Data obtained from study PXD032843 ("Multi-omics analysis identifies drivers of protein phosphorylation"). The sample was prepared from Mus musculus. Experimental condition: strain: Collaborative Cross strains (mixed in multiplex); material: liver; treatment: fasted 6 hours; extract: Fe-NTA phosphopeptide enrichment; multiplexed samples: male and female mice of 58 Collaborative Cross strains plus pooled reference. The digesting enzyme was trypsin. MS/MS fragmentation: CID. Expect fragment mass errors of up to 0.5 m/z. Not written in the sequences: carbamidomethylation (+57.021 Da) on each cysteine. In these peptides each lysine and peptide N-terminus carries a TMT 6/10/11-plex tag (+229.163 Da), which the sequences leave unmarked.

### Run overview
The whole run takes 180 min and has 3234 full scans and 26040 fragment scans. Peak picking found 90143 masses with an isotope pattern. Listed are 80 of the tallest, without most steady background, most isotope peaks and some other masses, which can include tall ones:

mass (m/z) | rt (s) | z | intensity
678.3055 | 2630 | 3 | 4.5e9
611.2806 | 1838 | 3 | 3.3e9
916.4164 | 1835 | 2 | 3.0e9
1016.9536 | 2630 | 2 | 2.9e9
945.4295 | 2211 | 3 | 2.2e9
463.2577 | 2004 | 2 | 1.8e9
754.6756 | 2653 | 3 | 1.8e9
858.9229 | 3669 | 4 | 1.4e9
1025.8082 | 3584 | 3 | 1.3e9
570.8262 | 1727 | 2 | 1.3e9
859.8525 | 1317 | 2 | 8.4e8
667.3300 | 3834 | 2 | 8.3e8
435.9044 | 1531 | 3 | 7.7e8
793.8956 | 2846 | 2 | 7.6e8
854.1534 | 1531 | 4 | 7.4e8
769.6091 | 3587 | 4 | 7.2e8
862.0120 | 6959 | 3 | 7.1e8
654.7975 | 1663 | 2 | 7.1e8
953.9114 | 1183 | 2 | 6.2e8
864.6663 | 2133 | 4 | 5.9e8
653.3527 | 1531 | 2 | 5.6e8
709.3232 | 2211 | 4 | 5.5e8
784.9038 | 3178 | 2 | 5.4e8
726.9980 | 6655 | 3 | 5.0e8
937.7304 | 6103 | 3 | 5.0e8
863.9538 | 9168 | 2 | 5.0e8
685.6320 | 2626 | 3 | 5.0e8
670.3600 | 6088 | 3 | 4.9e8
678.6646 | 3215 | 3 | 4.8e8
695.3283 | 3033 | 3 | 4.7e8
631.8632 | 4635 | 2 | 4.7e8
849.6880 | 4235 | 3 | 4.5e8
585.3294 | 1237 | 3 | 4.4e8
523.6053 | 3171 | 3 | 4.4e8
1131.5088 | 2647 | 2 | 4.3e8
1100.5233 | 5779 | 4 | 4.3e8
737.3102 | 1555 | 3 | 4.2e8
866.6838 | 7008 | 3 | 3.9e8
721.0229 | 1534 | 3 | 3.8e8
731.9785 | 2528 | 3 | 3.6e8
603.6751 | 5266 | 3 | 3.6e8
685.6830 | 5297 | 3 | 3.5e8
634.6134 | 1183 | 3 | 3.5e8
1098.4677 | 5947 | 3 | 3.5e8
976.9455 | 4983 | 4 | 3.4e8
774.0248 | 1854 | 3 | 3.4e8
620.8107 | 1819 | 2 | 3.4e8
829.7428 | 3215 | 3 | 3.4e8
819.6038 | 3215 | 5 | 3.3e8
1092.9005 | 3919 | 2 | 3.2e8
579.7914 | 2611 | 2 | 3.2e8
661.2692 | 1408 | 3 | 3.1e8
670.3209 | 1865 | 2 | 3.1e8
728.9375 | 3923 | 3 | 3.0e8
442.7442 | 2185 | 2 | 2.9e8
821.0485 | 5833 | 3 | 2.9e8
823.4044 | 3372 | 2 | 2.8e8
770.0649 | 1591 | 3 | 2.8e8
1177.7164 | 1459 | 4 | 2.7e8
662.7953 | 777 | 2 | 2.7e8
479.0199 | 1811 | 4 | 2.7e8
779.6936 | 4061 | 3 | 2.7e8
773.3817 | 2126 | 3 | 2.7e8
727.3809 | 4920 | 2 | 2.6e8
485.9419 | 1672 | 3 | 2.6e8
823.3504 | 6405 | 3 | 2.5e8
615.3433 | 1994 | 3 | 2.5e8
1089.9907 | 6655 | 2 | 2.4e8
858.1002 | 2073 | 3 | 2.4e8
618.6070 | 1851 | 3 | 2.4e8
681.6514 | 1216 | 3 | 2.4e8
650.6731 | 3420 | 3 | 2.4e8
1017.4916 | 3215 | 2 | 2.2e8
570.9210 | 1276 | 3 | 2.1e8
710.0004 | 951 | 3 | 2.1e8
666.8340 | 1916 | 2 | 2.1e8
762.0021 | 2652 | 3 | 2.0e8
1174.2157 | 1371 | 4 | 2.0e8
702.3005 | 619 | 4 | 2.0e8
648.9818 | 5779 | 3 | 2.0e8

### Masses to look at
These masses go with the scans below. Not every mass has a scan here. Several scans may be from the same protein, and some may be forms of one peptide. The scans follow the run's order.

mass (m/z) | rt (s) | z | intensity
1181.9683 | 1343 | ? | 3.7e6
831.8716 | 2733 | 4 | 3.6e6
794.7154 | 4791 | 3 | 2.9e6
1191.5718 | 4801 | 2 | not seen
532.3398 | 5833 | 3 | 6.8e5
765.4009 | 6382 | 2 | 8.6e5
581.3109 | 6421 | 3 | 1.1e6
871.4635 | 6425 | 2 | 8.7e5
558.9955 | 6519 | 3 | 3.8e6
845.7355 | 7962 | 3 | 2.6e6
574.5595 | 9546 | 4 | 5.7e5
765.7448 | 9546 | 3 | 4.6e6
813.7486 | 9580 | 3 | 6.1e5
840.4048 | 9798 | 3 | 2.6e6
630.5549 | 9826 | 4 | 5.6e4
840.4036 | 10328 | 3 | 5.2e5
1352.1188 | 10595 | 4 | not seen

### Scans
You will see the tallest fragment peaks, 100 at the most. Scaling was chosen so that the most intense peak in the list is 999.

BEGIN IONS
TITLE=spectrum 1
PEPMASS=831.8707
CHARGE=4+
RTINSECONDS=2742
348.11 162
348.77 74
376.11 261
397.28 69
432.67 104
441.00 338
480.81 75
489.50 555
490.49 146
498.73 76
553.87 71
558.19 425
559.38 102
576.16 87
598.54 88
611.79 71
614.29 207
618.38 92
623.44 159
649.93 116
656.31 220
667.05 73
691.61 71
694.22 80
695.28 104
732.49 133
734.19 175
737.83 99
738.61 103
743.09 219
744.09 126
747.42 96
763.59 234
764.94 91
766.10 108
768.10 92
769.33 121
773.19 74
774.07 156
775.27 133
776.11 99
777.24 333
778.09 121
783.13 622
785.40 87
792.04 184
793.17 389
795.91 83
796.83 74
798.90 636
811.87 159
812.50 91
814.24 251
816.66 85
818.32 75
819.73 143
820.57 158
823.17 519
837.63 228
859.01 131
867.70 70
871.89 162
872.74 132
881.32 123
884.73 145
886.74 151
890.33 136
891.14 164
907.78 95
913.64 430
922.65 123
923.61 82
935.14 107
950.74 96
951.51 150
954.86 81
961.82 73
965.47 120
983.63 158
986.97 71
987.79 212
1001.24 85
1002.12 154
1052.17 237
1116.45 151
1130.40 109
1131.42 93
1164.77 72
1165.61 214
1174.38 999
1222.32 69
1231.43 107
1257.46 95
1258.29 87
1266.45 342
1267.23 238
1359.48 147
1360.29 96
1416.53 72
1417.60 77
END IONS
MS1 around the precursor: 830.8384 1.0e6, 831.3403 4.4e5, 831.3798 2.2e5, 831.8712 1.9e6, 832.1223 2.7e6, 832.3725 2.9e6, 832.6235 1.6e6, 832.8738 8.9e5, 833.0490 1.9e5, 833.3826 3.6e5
Sequences that fit: {"IAAEEEEENDGHYQEEEDGGAHS(ph)LK": 0.99}
From: Autophagy-related protein 2 homolog B (Atg2b, Q80XK6)
Fragment ions:
1174.38 → b18^2
489.50 → y2
913.64 → b23-H3PO4^3 or b14-H2O^2
558.19 → y3-H3PO4
793.17 → y4
1266.45 → b21^2
441.00 → y7-H3PO4^2
777.24 → b12^2
376.11 → y1
1052.17 → b16^2
656.31 → y3
614.29 → b4
1116.45 → b17^2
1359.48 → b10
490.49 → y2 M+1
859.01 → b13^2
1130.40 → b8
695.28 → y4-H3PO4
559.38 → y3-H3PO4 M+1
1360.29 → b10 M+1
1131.42 → b8 M+1
1001.24 → b7
954.86 → y14^2
694.22 → y16^3
1417.60 → b11 M+1
818.32 → y19^3
1416.53 → b11
611.79 → y9^2
691.61 → y11-H3PO4^2

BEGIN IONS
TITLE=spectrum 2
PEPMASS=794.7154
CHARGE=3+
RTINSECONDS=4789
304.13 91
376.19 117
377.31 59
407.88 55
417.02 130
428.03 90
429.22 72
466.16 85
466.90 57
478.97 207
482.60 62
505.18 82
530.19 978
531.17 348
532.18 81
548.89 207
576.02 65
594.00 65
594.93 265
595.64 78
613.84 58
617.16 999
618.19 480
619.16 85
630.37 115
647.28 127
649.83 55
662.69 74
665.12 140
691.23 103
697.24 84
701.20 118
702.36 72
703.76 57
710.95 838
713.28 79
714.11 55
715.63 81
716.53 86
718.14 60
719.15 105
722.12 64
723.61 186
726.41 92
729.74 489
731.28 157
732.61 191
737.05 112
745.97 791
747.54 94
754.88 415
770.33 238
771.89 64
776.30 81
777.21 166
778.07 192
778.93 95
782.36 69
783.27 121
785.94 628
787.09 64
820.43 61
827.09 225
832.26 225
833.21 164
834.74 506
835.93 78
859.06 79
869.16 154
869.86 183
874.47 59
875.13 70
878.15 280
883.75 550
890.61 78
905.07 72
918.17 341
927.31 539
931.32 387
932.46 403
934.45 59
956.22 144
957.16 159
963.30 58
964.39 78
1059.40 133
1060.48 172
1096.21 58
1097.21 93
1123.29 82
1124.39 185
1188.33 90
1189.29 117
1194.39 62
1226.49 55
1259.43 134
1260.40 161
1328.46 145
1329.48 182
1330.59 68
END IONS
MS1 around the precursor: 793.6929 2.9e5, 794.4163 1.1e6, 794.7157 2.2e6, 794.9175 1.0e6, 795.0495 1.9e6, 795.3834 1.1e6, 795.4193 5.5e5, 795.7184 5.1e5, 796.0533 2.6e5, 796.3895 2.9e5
Sequences that fit: {"ETASTLVQEAS(ph)PELSPEER": 0.99}
From: Cholesin (Chlsn, Q9CXL3)
Fragment ions:
617.16 → y5
530.19 → y4
883.75 → b14^2
927.31 → b15^2
931.32 → b7
594.93 → b9^2
827.09 → b13^2
832.26 → b6 or y14^2
548.89 → y10-H3PO4^2
778.07 → b13-H3PO4^2
956.22 → y8
1059.40 → b8
783.27 → y14-H3PO4^2
701.20 → b5-H2O
630.37 → b10^2
719.15 → b5
691.23 → a5
726.41 → y12^2
304.13 → y2
1123.29 → y9
662.69 → y11^2
1194.39 → y10
963.30 → y18-H3PO4^2

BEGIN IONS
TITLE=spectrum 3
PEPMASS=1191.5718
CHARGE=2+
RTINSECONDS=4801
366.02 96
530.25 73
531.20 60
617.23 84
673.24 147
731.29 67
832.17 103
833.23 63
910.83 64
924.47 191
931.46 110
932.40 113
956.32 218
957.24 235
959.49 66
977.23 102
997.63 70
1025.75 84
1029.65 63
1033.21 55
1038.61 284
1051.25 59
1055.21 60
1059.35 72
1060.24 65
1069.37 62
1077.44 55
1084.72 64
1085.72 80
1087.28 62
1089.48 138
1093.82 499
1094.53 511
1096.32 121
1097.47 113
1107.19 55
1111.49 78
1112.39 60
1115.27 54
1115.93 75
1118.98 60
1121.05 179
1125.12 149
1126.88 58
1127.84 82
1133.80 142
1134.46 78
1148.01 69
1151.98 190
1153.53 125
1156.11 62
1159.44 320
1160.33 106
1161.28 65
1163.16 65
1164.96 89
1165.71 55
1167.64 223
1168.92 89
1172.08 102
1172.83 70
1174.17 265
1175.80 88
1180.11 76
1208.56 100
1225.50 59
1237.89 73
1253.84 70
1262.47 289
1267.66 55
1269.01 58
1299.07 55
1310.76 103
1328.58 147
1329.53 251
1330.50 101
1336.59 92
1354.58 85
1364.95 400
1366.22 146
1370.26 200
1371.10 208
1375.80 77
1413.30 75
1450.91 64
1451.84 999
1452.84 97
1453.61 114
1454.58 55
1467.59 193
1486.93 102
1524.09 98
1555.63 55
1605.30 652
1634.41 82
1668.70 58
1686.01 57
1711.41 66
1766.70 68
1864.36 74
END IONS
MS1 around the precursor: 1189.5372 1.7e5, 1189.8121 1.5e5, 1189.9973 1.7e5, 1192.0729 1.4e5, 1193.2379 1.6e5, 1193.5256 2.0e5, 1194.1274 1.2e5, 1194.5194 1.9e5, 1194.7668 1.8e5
Same neutral mass as scan 2, in a different charge state and at about the same time. The peaks in common include that scan's b7, y4, y5 and y8.
Sequences that fit: {"ETASTLVQEAS(ph)PELSPEER": 0.65, "ETASTLVQEASPELS(ph)PEER": 0.15, "anything else": 0.20}
The site of the modification is ambiguous.
From: Cholesin (Chlsn, Q9CXL3)
Fragment ions for the leading candidate:
1451.84 → y12
956.32 → y8
1328.58 → b11-H3PO4
931.46 → b7
617.23 → y5
530.25 → y4
1225.50 → y11-H3PO4

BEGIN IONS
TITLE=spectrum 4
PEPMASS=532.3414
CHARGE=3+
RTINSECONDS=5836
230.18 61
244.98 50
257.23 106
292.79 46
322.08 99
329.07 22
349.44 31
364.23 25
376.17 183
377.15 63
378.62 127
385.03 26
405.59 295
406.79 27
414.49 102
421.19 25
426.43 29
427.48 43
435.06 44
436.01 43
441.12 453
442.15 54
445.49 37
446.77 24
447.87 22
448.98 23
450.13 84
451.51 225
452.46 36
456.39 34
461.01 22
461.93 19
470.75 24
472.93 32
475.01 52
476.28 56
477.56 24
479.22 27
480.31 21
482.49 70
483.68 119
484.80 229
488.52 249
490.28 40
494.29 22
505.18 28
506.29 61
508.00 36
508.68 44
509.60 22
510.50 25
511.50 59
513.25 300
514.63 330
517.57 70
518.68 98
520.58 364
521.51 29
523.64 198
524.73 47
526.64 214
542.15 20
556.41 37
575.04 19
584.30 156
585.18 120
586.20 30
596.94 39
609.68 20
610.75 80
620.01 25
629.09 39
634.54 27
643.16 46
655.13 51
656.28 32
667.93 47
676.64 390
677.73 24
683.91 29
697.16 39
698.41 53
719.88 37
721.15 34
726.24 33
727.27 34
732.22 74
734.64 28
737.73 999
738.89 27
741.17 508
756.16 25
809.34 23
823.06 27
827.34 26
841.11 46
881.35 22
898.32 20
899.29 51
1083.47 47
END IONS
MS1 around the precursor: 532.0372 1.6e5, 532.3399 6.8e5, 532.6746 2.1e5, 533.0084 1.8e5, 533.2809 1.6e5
Sequences that fit: {"VVAGVATALAHK": 0.99}
From: Hemoglobin subunit beta-1 (Hbb-b1, P02088) (or a close relative)
Fragment ions:
520.58 → y8^2
513.25 → y2
526.64 → prec-H2O^3
376.17 → y1
584.30 → y3 or y10^2
257.23 → y2^2
414.49 → b7^2
450.13 → b8^2
610.75 → b11^2
377.15 → y1 M+1
556.41 → b4

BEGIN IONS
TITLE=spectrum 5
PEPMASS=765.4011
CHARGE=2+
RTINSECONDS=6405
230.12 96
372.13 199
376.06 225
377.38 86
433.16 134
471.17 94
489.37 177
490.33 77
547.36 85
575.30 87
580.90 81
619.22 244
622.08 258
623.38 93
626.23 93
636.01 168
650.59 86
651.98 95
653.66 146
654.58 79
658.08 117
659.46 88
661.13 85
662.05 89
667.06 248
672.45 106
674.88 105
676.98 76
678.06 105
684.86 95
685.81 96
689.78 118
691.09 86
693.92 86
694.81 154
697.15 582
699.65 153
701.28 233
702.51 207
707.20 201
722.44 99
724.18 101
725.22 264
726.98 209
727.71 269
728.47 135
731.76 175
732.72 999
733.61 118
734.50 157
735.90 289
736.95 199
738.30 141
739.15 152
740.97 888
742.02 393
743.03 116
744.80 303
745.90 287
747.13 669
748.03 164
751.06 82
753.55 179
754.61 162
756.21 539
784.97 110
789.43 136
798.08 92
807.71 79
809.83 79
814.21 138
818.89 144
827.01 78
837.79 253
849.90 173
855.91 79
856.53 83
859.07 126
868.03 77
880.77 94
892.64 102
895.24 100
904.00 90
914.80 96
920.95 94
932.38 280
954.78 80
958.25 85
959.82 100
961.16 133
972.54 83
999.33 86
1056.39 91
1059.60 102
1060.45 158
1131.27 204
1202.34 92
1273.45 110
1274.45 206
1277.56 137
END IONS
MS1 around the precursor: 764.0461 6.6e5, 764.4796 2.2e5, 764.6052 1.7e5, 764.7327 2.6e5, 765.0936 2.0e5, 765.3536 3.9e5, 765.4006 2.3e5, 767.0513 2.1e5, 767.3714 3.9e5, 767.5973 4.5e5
Sequences that fit: {"AAVS(ph)CLWGK": 0.99}
From: Hemoglobin subunit beta-1 (Hbb-b1, P02088) (or a close relative)
Fragment ions:
732.72 → y4
756.21 → prec-H2O^2
619.22 → y3
376.06 → y1
372.13 → b2
1060.45 → y7-H3PO4
433.16 → y2
733.61 → y4 M+1
471.17 → b3
1056.39 → b8-H3PO4
999.33 → b7-H3PO4

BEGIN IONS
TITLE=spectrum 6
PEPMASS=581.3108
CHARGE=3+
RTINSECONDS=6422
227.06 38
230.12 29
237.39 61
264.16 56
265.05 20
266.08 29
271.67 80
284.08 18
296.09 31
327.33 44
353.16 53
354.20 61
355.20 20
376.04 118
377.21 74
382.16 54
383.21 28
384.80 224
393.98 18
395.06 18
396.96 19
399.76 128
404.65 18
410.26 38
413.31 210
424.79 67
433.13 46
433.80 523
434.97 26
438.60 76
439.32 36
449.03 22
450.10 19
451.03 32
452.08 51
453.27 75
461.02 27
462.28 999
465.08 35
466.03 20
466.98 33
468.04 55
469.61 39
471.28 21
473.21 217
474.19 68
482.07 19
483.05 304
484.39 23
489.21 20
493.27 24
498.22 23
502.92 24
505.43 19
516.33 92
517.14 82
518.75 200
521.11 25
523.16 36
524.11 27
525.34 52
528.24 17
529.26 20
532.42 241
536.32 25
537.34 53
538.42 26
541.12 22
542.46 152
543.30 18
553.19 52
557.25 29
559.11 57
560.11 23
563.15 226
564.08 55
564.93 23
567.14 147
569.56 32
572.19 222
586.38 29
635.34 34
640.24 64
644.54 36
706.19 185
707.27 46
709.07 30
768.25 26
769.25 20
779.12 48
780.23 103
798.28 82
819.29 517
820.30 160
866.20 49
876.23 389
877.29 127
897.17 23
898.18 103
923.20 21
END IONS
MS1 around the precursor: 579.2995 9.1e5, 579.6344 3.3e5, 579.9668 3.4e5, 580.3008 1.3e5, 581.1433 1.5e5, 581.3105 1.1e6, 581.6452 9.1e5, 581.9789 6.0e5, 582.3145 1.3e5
Sequences that fit: {"ESLFLGPES(ph)PK": 0.99}
From: Protein TASOR 2 (Tasor2, Q5DTT3)
Fragment ions:
462.28 → y6^2
433.80 → y5^2
819.29 → b5
876.23 → b6
384.80 → y5-H3PO4^2
473.21 → y2
413.31 → y6-H3PO4^2
518.75 → y7^2
706.19 → b4
820.30 → b5 M+1
877.29 → b6 M+1
376.04 → y1
474.19 → y2 M+1
559.11 → b3
866.20 → y5
707.27 → b4 M+1
768.25 → y5-H3PO4
560.11 → b3 M+1
923.20 → y6

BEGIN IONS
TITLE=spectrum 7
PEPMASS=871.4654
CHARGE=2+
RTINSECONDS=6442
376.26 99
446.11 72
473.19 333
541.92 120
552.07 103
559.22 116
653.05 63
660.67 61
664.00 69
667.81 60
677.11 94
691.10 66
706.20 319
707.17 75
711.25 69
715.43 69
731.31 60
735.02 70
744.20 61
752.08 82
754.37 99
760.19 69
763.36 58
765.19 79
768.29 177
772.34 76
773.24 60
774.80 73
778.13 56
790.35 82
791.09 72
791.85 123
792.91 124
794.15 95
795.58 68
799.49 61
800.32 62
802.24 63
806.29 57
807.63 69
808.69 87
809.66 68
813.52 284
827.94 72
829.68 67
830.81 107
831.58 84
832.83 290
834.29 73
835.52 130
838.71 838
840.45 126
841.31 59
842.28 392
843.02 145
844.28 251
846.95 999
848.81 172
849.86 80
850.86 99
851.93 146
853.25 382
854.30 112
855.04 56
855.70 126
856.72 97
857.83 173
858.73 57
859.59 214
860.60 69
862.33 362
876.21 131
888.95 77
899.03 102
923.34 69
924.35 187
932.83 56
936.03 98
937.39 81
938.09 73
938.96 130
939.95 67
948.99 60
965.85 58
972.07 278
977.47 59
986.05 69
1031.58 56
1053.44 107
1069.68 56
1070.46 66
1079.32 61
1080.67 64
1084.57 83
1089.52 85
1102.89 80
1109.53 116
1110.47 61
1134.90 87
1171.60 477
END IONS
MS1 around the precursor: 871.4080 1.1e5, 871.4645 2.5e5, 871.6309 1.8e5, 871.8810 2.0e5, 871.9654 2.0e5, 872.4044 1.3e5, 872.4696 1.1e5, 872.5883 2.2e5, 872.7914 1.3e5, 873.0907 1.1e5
The same neutral mass as scan 6, at another charge and at about the same time. The peaks in common include scan 6's b3, b4, b6, y1, y2 and y6.
Sequences that fit: {"ESLFLGPES(ph)PK": 0.99}
From: Protein TASOR 2 (Tasor2, Q5DTT3)
Fragment ions:
1171.60 → b9-H3PO4
862.33 → prec-H2O^2
473.19 → y2
706.20 → b4
768.29 → y5-H3PO4
876.21 → b6
559.22 → b3
376.26 → y1
1084.57 → b8-H2O
707.17 → b4 M+1
446.11 → b2
923.34 → y6

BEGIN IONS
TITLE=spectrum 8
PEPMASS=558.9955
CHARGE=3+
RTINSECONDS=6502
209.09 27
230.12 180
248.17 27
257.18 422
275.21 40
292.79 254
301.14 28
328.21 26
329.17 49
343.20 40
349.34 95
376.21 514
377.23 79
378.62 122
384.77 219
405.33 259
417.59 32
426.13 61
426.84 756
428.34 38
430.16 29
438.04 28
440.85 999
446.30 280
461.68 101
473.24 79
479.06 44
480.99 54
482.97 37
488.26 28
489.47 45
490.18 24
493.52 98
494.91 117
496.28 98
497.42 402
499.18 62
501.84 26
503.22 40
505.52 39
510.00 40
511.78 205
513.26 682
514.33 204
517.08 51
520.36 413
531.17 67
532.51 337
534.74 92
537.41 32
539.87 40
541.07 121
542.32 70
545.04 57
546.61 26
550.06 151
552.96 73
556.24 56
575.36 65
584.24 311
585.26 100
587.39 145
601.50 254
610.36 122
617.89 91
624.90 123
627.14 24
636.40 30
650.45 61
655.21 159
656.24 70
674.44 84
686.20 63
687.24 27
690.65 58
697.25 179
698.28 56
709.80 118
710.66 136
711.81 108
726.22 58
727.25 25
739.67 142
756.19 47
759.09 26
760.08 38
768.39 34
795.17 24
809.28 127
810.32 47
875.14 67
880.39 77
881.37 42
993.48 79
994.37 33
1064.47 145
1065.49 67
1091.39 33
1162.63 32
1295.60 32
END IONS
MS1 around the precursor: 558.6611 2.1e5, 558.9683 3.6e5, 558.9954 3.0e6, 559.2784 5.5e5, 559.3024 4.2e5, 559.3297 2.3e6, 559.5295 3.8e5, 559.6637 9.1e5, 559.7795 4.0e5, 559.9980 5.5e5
Against scan 4, the neutral mass is about 79.96 Da heavier. Recurring here: that scan's b4, y1, y2 and y2^2.
Sequences that fit: {"VVAGVAT(ph)ALAHK": 0.99}
From: Hemoglobin subunit beta-1 (Hbb-b1, P02088) (or a close relative)
Fragment ions:
440.85 → b8-H3PO4^2
513.26 → y2
376.21 → y1
257.18 → y2^2
497.42 → b9-H3PO4^2
584.24 → y3
405.33 → b7-H3PO4^2
292.79 → y3^2
601.50 → b11-H3PO4^2
384.77 → y5^2
514.33 → y2 M+1
697.25 → y4
655.21 → b5
1064.47 → b10-H3PO4
461.68 → y7-H3PO4^2
585.26 → y3 M+1
496.28 → y2-NH3
349.34 → y4^2
993.48 → b9-H3PO4
377.23 → y1 M+1
880.39 → b8-H3PO4
656.24 → b5 M+1
1065.49 → b10-H3PO4 M+1
575.36 → y10-H3PO4^2
499.18 → b3
426.13 → y6-H3PO4^2
556.24 → b4
698.28 → y4 M+1
329.17 → b1
881.37 → b8-H3PO4 M+1
539.87 → y9-H3PO4^2
428.34 → b2
768.39 → y5
994.37 → b9-H3PO4 M+1
1162.63 → b10
301.14 → a1

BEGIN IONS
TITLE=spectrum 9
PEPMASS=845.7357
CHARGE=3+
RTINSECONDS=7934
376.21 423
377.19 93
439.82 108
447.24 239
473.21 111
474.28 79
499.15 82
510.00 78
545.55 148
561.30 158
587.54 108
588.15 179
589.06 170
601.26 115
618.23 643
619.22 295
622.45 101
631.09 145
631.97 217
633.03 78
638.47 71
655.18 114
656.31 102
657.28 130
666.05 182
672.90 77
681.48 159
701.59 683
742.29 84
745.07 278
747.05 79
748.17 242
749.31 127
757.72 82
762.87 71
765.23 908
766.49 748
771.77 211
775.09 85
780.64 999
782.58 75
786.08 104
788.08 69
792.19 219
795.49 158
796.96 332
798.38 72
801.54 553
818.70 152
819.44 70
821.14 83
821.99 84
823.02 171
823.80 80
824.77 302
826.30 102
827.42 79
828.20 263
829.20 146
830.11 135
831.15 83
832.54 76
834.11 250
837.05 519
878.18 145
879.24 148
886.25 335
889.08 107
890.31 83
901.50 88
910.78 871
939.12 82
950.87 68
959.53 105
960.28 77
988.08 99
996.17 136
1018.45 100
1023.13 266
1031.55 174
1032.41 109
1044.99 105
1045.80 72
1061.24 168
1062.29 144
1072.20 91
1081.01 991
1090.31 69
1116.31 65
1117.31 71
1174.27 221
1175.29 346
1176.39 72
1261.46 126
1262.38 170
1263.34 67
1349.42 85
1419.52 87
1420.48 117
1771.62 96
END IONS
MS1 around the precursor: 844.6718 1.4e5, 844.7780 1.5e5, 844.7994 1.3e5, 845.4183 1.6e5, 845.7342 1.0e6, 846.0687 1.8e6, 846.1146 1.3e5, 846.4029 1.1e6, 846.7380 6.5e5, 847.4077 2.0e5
Sequences that fit: {"YFDSFGDLSSAS(ph)AIM(ox)GNAK": 0.55, "YFDSFGDLSS(ph)ASAIM(ox)GNAK": 0.40}
The site of the modification is ambiguous.
From: Hemoglobin subunit beta-1 (Hbb-b1, P02088) (or a close relative)
Fragment ions for the leading candidate:
780.64 → b13-H3PO4^2
765.23 → y5
910.78 → b15-H3PO4^2
701.59 → b11-H2O^2
618.23 → y4
837.05 → b14-H3PO4^2
376.21 → y1
886.25 → b14^2
619.22 → y4 M+1
745.07 → b12-H3PO4^2
1023.13 → y18-H3PO4^2
748.17 → y5-NH3
447.24 → y2
1174.27 → b8
1031.55 → b18-H3PO4^2
1061.24 → b7
681.48 → y11^2
795.49 → y13^2
561.30 → y3
878.18 → y6
631.09 → b9^2
1062.29 → b7 M+1
996.17 → b17-H3PO4^2
749.31 → y5-NH3 M+1
1261.46 → b9
601.26 → y4-NH3
655.18 → b3
439.82 → y6^2
1044.99 → b17^2
959.53 → b15^2
1018.45 → y8-H3PO4
988.08 → b16^2
377.19 → y1 M+1
1072.20 → y18^2
1419.52 → b11
742.29 → b4
939.12 → b16-H3PO4^2
510.00 → y8-H3PO4^2
1116.31 → y8

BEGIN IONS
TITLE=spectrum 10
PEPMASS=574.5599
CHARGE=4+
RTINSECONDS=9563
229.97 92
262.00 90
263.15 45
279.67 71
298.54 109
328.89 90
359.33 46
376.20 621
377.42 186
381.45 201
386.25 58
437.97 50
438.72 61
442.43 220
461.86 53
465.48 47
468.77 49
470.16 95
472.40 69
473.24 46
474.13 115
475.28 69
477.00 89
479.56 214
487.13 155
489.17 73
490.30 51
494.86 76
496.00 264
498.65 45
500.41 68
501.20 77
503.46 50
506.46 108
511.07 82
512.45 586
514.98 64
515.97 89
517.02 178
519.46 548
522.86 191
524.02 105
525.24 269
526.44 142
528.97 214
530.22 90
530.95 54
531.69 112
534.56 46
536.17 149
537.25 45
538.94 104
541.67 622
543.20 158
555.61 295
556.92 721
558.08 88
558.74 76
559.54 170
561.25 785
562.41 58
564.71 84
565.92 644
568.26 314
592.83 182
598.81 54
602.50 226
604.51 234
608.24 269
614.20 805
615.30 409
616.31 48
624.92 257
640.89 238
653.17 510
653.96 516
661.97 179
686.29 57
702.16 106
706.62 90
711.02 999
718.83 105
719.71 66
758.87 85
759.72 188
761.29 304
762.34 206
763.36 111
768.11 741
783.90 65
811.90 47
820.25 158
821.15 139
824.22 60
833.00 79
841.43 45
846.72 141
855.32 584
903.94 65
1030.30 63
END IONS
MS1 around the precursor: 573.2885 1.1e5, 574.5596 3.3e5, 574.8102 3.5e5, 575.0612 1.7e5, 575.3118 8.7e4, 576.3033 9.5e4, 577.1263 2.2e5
Sequences that fit: {"VITAFNDGLNHLDS(ph)LK": 0.99}
From: Hemoglobin subunit beta-1 (Hbb-b1, P02088) (or a close relative)
Fragment ions:
711.02 → y10^2
614.20 → b4
561.25 → y12^3
768.11 → y11^2
376.20 → y1
512.45 → y11^3
855.32 → b14-H3PO4^2
519.46 → y7-H3PO4^2
653.17 → y9^2
615.30 → b4 M+1
568.26 → y7^2
761.29 → b5
525.24 → b3-H2O
624.92 → y8^2
661.97 → y10-H3PO4^2
543.20 → b3
820.25 → b13^2
718.83 → y11-H3PO4^2
706.62 → b11^2
489.17 → y2
279.67 → y3-H3PO4^2
903.94 → b14^2
841.43 → y12^2

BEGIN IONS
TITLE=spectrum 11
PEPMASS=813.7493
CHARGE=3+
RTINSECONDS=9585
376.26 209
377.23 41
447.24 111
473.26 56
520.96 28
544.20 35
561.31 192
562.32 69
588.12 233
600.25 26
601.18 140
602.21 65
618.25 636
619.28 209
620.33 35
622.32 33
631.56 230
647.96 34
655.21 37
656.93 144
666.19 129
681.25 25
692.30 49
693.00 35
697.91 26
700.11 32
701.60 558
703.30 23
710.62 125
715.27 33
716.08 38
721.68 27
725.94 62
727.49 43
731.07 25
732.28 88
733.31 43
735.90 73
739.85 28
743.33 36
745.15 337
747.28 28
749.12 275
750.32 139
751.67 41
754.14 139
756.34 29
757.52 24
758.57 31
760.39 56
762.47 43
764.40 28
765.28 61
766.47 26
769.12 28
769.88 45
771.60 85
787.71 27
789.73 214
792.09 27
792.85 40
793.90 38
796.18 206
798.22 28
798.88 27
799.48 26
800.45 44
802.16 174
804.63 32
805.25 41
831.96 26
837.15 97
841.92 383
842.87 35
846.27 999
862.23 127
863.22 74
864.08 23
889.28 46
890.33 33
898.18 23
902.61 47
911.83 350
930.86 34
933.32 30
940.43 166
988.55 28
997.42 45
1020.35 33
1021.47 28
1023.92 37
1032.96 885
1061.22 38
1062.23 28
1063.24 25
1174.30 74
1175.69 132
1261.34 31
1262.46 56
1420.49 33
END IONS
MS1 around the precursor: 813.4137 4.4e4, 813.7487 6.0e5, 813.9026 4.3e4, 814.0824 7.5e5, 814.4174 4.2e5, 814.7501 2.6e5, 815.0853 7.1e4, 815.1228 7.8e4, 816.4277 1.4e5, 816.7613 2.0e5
Sequences that fit: {"YFDSFGDLSSASAIMGNAK": 0.99}
From: Hemoglobin subunit beta-1 (Hbb-b1, P02088) (or a close relative)
Fragment ions:
846.27 → b14^2
1032.96 → b18^2
618.25 → y4
701.60 → b11-H2O^2
911.83 → b15^2
745.15 → b12-H2O^2
749.12 → y5
631.56 → b9^2
789.73 → b13^2
619.28 → y4 M+1
376.26 → y1
561.31 → y3
940.43 → b16^2
601.18 → y4-NH3
754.14 → b12^2
750.32 → y5 M+1
666.19 → b10-H2O^2 or b10-NH3^2
862.23 → y6
710.62 → b11^2
447.24 → y2
732.28 → y5-NH3
863.22 → y6 M+1
562.32 → y3 M+1
602.21 → y4-NH3 M+1
889.28 → b5
733.31 → y5-NH3 M+1
377.23 → y1 M+1
1061.22 → b7
655.21 → b3
1020.35 → y8
890.33 → b5 M+1
1261.34 → b9
933.32 → y7
1062.23 → b7 M+1
1021.47 → y8 M+1

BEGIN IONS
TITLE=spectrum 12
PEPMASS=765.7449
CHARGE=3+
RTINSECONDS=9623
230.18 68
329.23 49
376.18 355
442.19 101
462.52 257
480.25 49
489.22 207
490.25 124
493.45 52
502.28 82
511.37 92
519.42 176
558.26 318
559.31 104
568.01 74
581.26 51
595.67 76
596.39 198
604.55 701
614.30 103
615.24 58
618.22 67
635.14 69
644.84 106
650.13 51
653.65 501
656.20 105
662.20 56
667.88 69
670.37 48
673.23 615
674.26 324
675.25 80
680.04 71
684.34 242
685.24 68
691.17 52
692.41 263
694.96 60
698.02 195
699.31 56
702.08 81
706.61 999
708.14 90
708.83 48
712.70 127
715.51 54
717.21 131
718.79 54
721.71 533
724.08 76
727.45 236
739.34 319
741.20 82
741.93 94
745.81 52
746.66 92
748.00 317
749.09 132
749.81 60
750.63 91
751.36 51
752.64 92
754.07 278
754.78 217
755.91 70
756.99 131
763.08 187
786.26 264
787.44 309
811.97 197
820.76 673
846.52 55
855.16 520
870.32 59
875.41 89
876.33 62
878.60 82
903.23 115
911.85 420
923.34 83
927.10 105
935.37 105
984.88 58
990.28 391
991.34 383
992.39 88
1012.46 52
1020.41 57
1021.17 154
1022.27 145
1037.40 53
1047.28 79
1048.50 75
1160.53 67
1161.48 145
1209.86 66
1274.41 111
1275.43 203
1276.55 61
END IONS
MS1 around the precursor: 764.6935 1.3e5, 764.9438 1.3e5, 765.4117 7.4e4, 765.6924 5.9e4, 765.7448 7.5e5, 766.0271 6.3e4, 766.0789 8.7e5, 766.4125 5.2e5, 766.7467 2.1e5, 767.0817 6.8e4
Same neutral mass as scan 10, at another charge. Recurring here: that scan's b4, b11^2, y1, y2 and y9^2.
Sequences that fit: {"VITAFNDGLNHLDS(ph)LK": 0.99}
From: Hemoglobin subunit beta-1 (Hbb-b1, P02088) (or a close relative)
Fragment ions:
706.61 → b11^2
604.55 → y9-H3PO4^2
820.76 → b13^2
673.23 → y4-H3PO4
855.16 → b14-H3PO4^2
653.65 → y9^2
911.85 → b15-H3PO4^2
990.28 → b7
376.18 → y1
674.26 → y4-H3PO4 M+1
558.26 → y3-H3PO4
786.26 → y5-H3PO4
489.22 → y2
596.39 → b4-H2O
763.08 → b12^2
519.42 → y7-H3PO4^2
1274.41 → b10
656.20 → y3
559.31 → y3-H3PO4 M+1
614.30 → b4
442.19 → b2
511.37 → y6^2
875.41 → b6
923.34 → y6-H3PO4
878.60 → y14-H3PO4^2
1047.28 → b8
1160.53 → b9
876.33 → b6 M+1
718.79 → y11-H3PO4^2
1037.40 → y7-H3PO4
329.23 → b1

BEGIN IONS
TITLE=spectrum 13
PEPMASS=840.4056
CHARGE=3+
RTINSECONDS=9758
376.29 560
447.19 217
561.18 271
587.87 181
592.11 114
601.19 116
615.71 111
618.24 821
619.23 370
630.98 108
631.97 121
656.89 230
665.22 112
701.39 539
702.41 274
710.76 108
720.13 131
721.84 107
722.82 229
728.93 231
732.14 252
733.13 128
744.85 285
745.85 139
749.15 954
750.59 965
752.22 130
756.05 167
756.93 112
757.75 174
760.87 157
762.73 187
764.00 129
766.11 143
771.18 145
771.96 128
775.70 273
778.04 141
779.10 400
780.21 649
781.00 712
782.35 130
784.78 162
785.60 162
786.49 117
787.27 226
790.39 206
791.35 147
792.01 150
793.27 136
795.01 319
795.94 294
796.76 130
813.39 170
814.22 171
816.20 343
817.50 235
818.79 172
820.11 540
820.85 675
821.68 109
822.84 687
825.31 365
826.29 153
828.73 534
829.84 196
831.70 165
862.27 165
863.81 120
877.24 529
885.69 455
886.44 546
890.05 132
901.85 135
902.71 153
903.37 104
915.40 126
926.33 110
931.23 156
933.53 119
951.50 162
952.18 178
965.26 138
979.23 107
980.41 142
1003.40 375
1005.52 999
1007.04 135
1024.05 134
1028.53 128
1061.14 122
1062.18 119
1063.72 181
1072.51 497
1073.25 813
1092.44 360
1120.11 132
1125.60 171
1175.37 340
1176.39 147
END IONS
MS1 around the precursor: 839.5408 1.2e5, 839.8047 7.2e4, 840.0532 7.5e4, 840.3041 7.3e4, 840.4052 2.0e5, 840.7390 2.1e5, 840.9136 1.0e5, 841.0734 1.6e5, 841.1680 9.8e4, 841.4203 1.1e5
Relative to scan 11, the neutral mass is about 79.97 Da heavier. The peaks in common include that scan's y1, y2, y3, y4, y5, y6 and y7. Shifted by that mass, divided by the ion's charge: scan 11's b11^2 to 750.59, b15^2 to 951.50, b18^2 to 1072.51.
Sequences that fit: {"YFDSFGDLSS(ph)ASAIMGNAK": 0.50, "YFDSFGDLS(ph)SASAIMGNAK": 0.25, "YFDSFGDLSSAS(ph)AIMGNAK": 0.10, "YFDS(ph)FGDLSSASAIMGNAK": 0.10}
The site of the modification is ambiguous.
From: Hemoglobin subunit beta-1 (Hbb-b1, P02088) (or a close relative)
Fragment ions for the leading candidate:
750.59 → b11^2
749.15 → y5
618.24 → y4
780.21 → b13-H3PO4^2
376.29 → y1
701.39 → b11-H3PO4^2
1072.51 → b18^2
885.69 → b14^2
619.23 → y4 M+1
816.20 → y14^2
744.85 → b12-H3PO4^2
561.18 → y3
787.27 → y13^2
447.19 → y2
862.27 → y6
951.50 → b15^2
933.53 → y7

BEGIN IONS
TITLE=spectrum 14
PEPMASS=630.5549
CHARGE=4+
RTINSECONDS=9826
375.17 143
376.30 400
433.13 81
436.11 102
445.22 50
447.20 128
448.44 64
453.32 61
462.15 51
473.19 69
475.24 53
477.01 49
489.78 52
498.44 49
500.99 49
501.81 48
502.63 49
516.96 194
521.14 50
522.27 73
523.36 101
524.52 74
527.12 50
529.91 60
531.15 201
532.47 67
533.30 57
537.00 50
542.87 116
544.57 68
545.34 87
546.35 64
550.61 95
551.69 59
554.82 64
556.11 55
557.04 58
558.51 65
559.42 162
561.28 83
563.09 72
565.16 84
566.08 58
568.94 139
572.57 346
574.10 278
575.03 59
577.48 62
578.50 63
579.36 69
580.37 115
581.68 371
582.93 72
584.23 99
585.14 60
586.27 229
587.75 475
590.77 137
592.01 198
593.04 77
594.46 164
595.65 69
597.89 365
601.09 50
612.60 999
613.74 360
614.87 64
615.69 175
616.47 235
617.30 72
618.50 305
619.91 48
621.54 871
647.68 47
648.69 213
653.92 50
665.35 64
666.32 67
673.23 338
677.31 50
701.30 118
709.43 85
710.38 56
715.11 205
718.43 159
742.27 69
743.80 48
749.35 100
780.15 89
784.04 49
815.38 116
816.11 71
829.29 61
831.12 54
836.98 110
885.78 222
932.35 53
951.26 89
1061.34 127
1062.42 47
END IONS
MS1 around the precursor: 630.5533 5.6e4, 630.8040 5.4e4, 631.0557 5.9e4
Compared with scan 11, this peptide measures about 79.96 Da heavier. The peaks in common include that scan's b7, y1, y2, y3, y4 and y5. Moved by the same mass, divided by the ion's charge: that scan's b14^2 to 885.78.
Sequences that fit: {"YFDSFGDLSSAS(ph)AIMGNAK": 0.55, "YFDSFGDLSS(ph)ASAIMGNAK": 0.25, "YFDSFGDLS(ph)SASAIMGNAK": 0.15}
The site of the modification is ambiguous.
From: Hemoglobin subunit beta-1 (Hbb-b1, P02088) (or a close relative)
Fragment ions for the leading candidate:
376.30 → y1
673.23 → y11^2
618.50 → y4
586.27 → y9^2
885.78 → b14^2
375.17 → y5^2
447.20 → y2
1061.34 → b7
836.98 → b14-H3PO4^2
749.35 → y5
561.28 → y3
742.27 → b4
1062.42 → b7 M+1

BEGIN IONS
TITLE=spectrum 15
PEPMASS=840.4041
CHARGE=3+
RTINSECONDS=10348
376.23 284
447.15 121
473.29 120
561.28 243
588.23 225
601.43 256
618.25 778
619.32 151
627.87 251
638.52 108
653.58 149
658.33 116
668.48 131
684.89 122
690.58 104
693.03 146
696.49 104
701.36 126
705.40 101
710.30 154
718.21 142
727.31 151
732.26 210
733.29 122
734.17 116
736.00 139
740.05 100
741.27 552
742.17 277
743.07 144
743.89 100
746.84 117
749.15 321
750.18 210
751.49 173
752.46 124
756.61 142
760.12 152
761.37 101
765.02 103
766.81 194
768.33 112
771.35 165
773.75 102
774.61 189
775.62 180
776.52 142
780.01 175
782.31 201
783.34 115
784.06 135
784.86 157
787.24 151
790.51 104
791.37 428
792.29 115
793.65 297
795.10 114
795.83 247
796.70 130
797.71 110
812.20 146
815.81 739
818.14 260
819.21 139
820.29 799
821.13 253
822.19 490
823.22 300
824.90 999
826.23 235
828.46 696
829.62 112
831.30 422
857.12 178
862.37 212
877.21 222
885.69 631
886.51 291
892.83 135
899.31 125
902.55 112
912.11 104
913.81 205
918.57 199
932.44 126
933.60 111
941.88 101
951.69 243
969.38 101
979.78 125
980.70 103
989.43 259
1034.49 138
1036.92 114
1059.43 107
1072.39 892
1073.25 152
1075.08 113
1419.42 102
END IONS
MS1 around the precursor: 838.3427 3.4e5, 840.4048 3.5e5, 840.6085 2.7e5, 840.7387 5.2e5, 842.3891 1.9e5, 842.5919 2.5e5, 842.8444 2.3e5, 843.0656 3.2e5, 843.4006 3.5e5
Sequences that fit: {"YFDS(ph)FGDLSSASAIMGNAK": 0.25, "YFDSFGDLSS(ph)ASAIMGNAK": 0.25, "YFDSFGDLS(ph)SASAIMGNAK": 0.20, "YFDSFGDLSSAS(ph)AIMGNAK": 0.10, "anything else": 0.20}
The site of the modification is ambiguous.
From: Hemoglobin subunit beta-1 (Hbb-b1, P02088) (or a close relative)
Fragment ions for the leading candidate:
1072.39 → b18^2
820.29 → b13-H2O^2
618.25 → y4
885.69 → b14^2
741.27 → b11-H2O^2
822.19 → b4
749.15 → y5
823.22 → b4 M+1
793.65 → b12^2
376.23 → y1
561.28 → y3
862.37 → y6
732.26 → y5-NH3
619.32 → y4 M+1
701.36 → b11-H3PO4^2
979.78 → b16^2
733.29 → y5-NH3 M+1
447.15 → y2
1036.92 → b17^2
902.55 → b15-H3PO4^2
969.38 → b5

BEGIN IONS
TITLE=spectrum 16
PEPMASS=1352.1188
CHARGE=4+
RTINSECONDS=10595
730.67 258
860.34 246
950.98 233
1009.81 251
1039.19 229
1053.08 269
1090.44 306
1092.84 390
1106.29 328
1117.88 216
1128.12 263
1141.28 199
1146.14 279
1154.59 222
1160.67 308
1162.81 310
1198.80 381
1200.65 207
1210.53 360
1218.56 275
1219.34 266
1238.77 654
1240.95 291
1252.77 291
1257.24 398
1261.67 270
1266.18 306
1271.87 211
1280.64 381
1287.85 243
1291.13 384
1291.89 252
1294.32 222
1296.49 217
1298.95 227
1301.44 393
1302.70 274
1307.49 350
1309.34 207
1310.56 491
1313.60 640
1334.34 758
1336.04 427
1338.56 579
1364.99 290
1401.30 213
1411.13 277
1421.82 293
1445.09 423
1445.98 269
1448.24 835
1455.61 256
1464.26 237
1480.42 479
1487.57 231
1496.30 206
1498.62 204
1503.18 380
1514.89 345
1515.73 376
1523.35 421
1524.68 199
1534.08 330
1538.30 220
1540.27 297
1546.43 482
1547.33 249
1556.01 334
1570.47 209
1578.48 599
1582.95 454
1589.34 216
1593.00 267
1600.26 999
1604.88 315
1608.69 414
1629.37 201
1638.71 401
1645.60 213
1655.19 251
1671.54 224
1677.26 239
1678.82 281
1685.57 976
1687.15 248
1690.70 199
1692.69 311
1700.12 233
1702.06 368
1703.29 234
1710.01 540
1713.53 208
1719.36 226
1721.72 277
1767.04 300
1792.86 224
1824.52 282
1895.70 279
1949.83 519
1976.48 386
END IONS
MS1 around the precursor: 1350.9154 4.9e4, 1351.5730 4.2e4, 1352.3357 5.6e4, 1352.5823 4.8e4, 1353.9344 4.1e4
Sequences that fit: no peptide assigned

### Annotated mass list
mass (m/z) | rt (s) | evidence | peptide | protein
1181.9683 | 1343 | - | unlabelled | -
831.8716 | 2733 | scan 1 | IAAEEEEENDGHYQEEEDGGAHS(ph)LK | Atg2b
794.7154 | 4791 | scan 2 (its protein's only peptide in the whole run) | ETASTLVQEAS(ph)PELSPEER | Chlsn (rests on one peptide)
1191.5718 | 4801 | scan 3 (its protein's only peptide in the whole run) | ETASTLVQEAS(ph)PELSPEER (site uncertain) | Chlsn (rests on one peptide)
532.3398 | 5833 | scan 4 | VVAGVATALAHK | Hbb-b1 (or a close relative)
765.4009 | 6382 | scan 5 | AAVS(ph)CLWGK | Hbb-b1 (or a close relative)
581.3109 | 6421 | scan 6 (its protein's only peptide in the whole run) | ESLFLGPES(ph)PK | Tasor2 (rests on one peptide)
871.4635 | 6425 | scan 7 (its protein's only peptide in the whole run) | ESLFLGPES(ph)PK | Tasor2 (rests on one peptide)
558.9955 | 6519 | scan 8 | VVAGVAT(ph)ALAHK | Hbb-b1 (or a close relative)
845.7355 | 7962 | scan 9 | YFDSFGDLSSAS(ph)AIM(ox)GNAK (site uncertain) | Hbb-b1 (or a close relative)
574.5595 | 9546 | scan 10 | VITAFNDGLNHLDS(ph)LK | Hbb-b1 (or a close relative)
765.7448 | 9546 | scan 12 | VITAFNDGLNHLDS(ph)LK | Hbb-b1 (or a close relative)
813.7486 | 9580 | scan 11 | YFDSFGDLSSASAIMGNAK | Hbb-b1 (or a close relative)
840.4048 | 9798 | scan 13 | YFDSFGDLSS(ph)ASAIMGNAK (site uncertain) | Hbb-b1 (or a close relative)
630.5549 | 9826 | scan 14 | YFDSFGDLSSAS(ph)AIMGNAK (site uncertain) | Hbb-b1 (or a close relative)
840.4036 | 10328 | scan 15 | YFDS(ph)FGDLSSASAIMGNAK (site uncertain) | Hbb-b1 (or a close relative)
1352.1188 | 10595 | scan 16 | unlabelled | -

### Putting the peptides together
- Scans 4, 5, 8, 9, 10, 11, 12, 13, 14 and 15: 4 peptides of Hemoglobin subunit beta-1 (Hbb-b1, P02088). These scans cover residues 10-18, 42-60, 68-83 and 134-145 of its 147 residues. 1 of the peptides could also come from a close relative.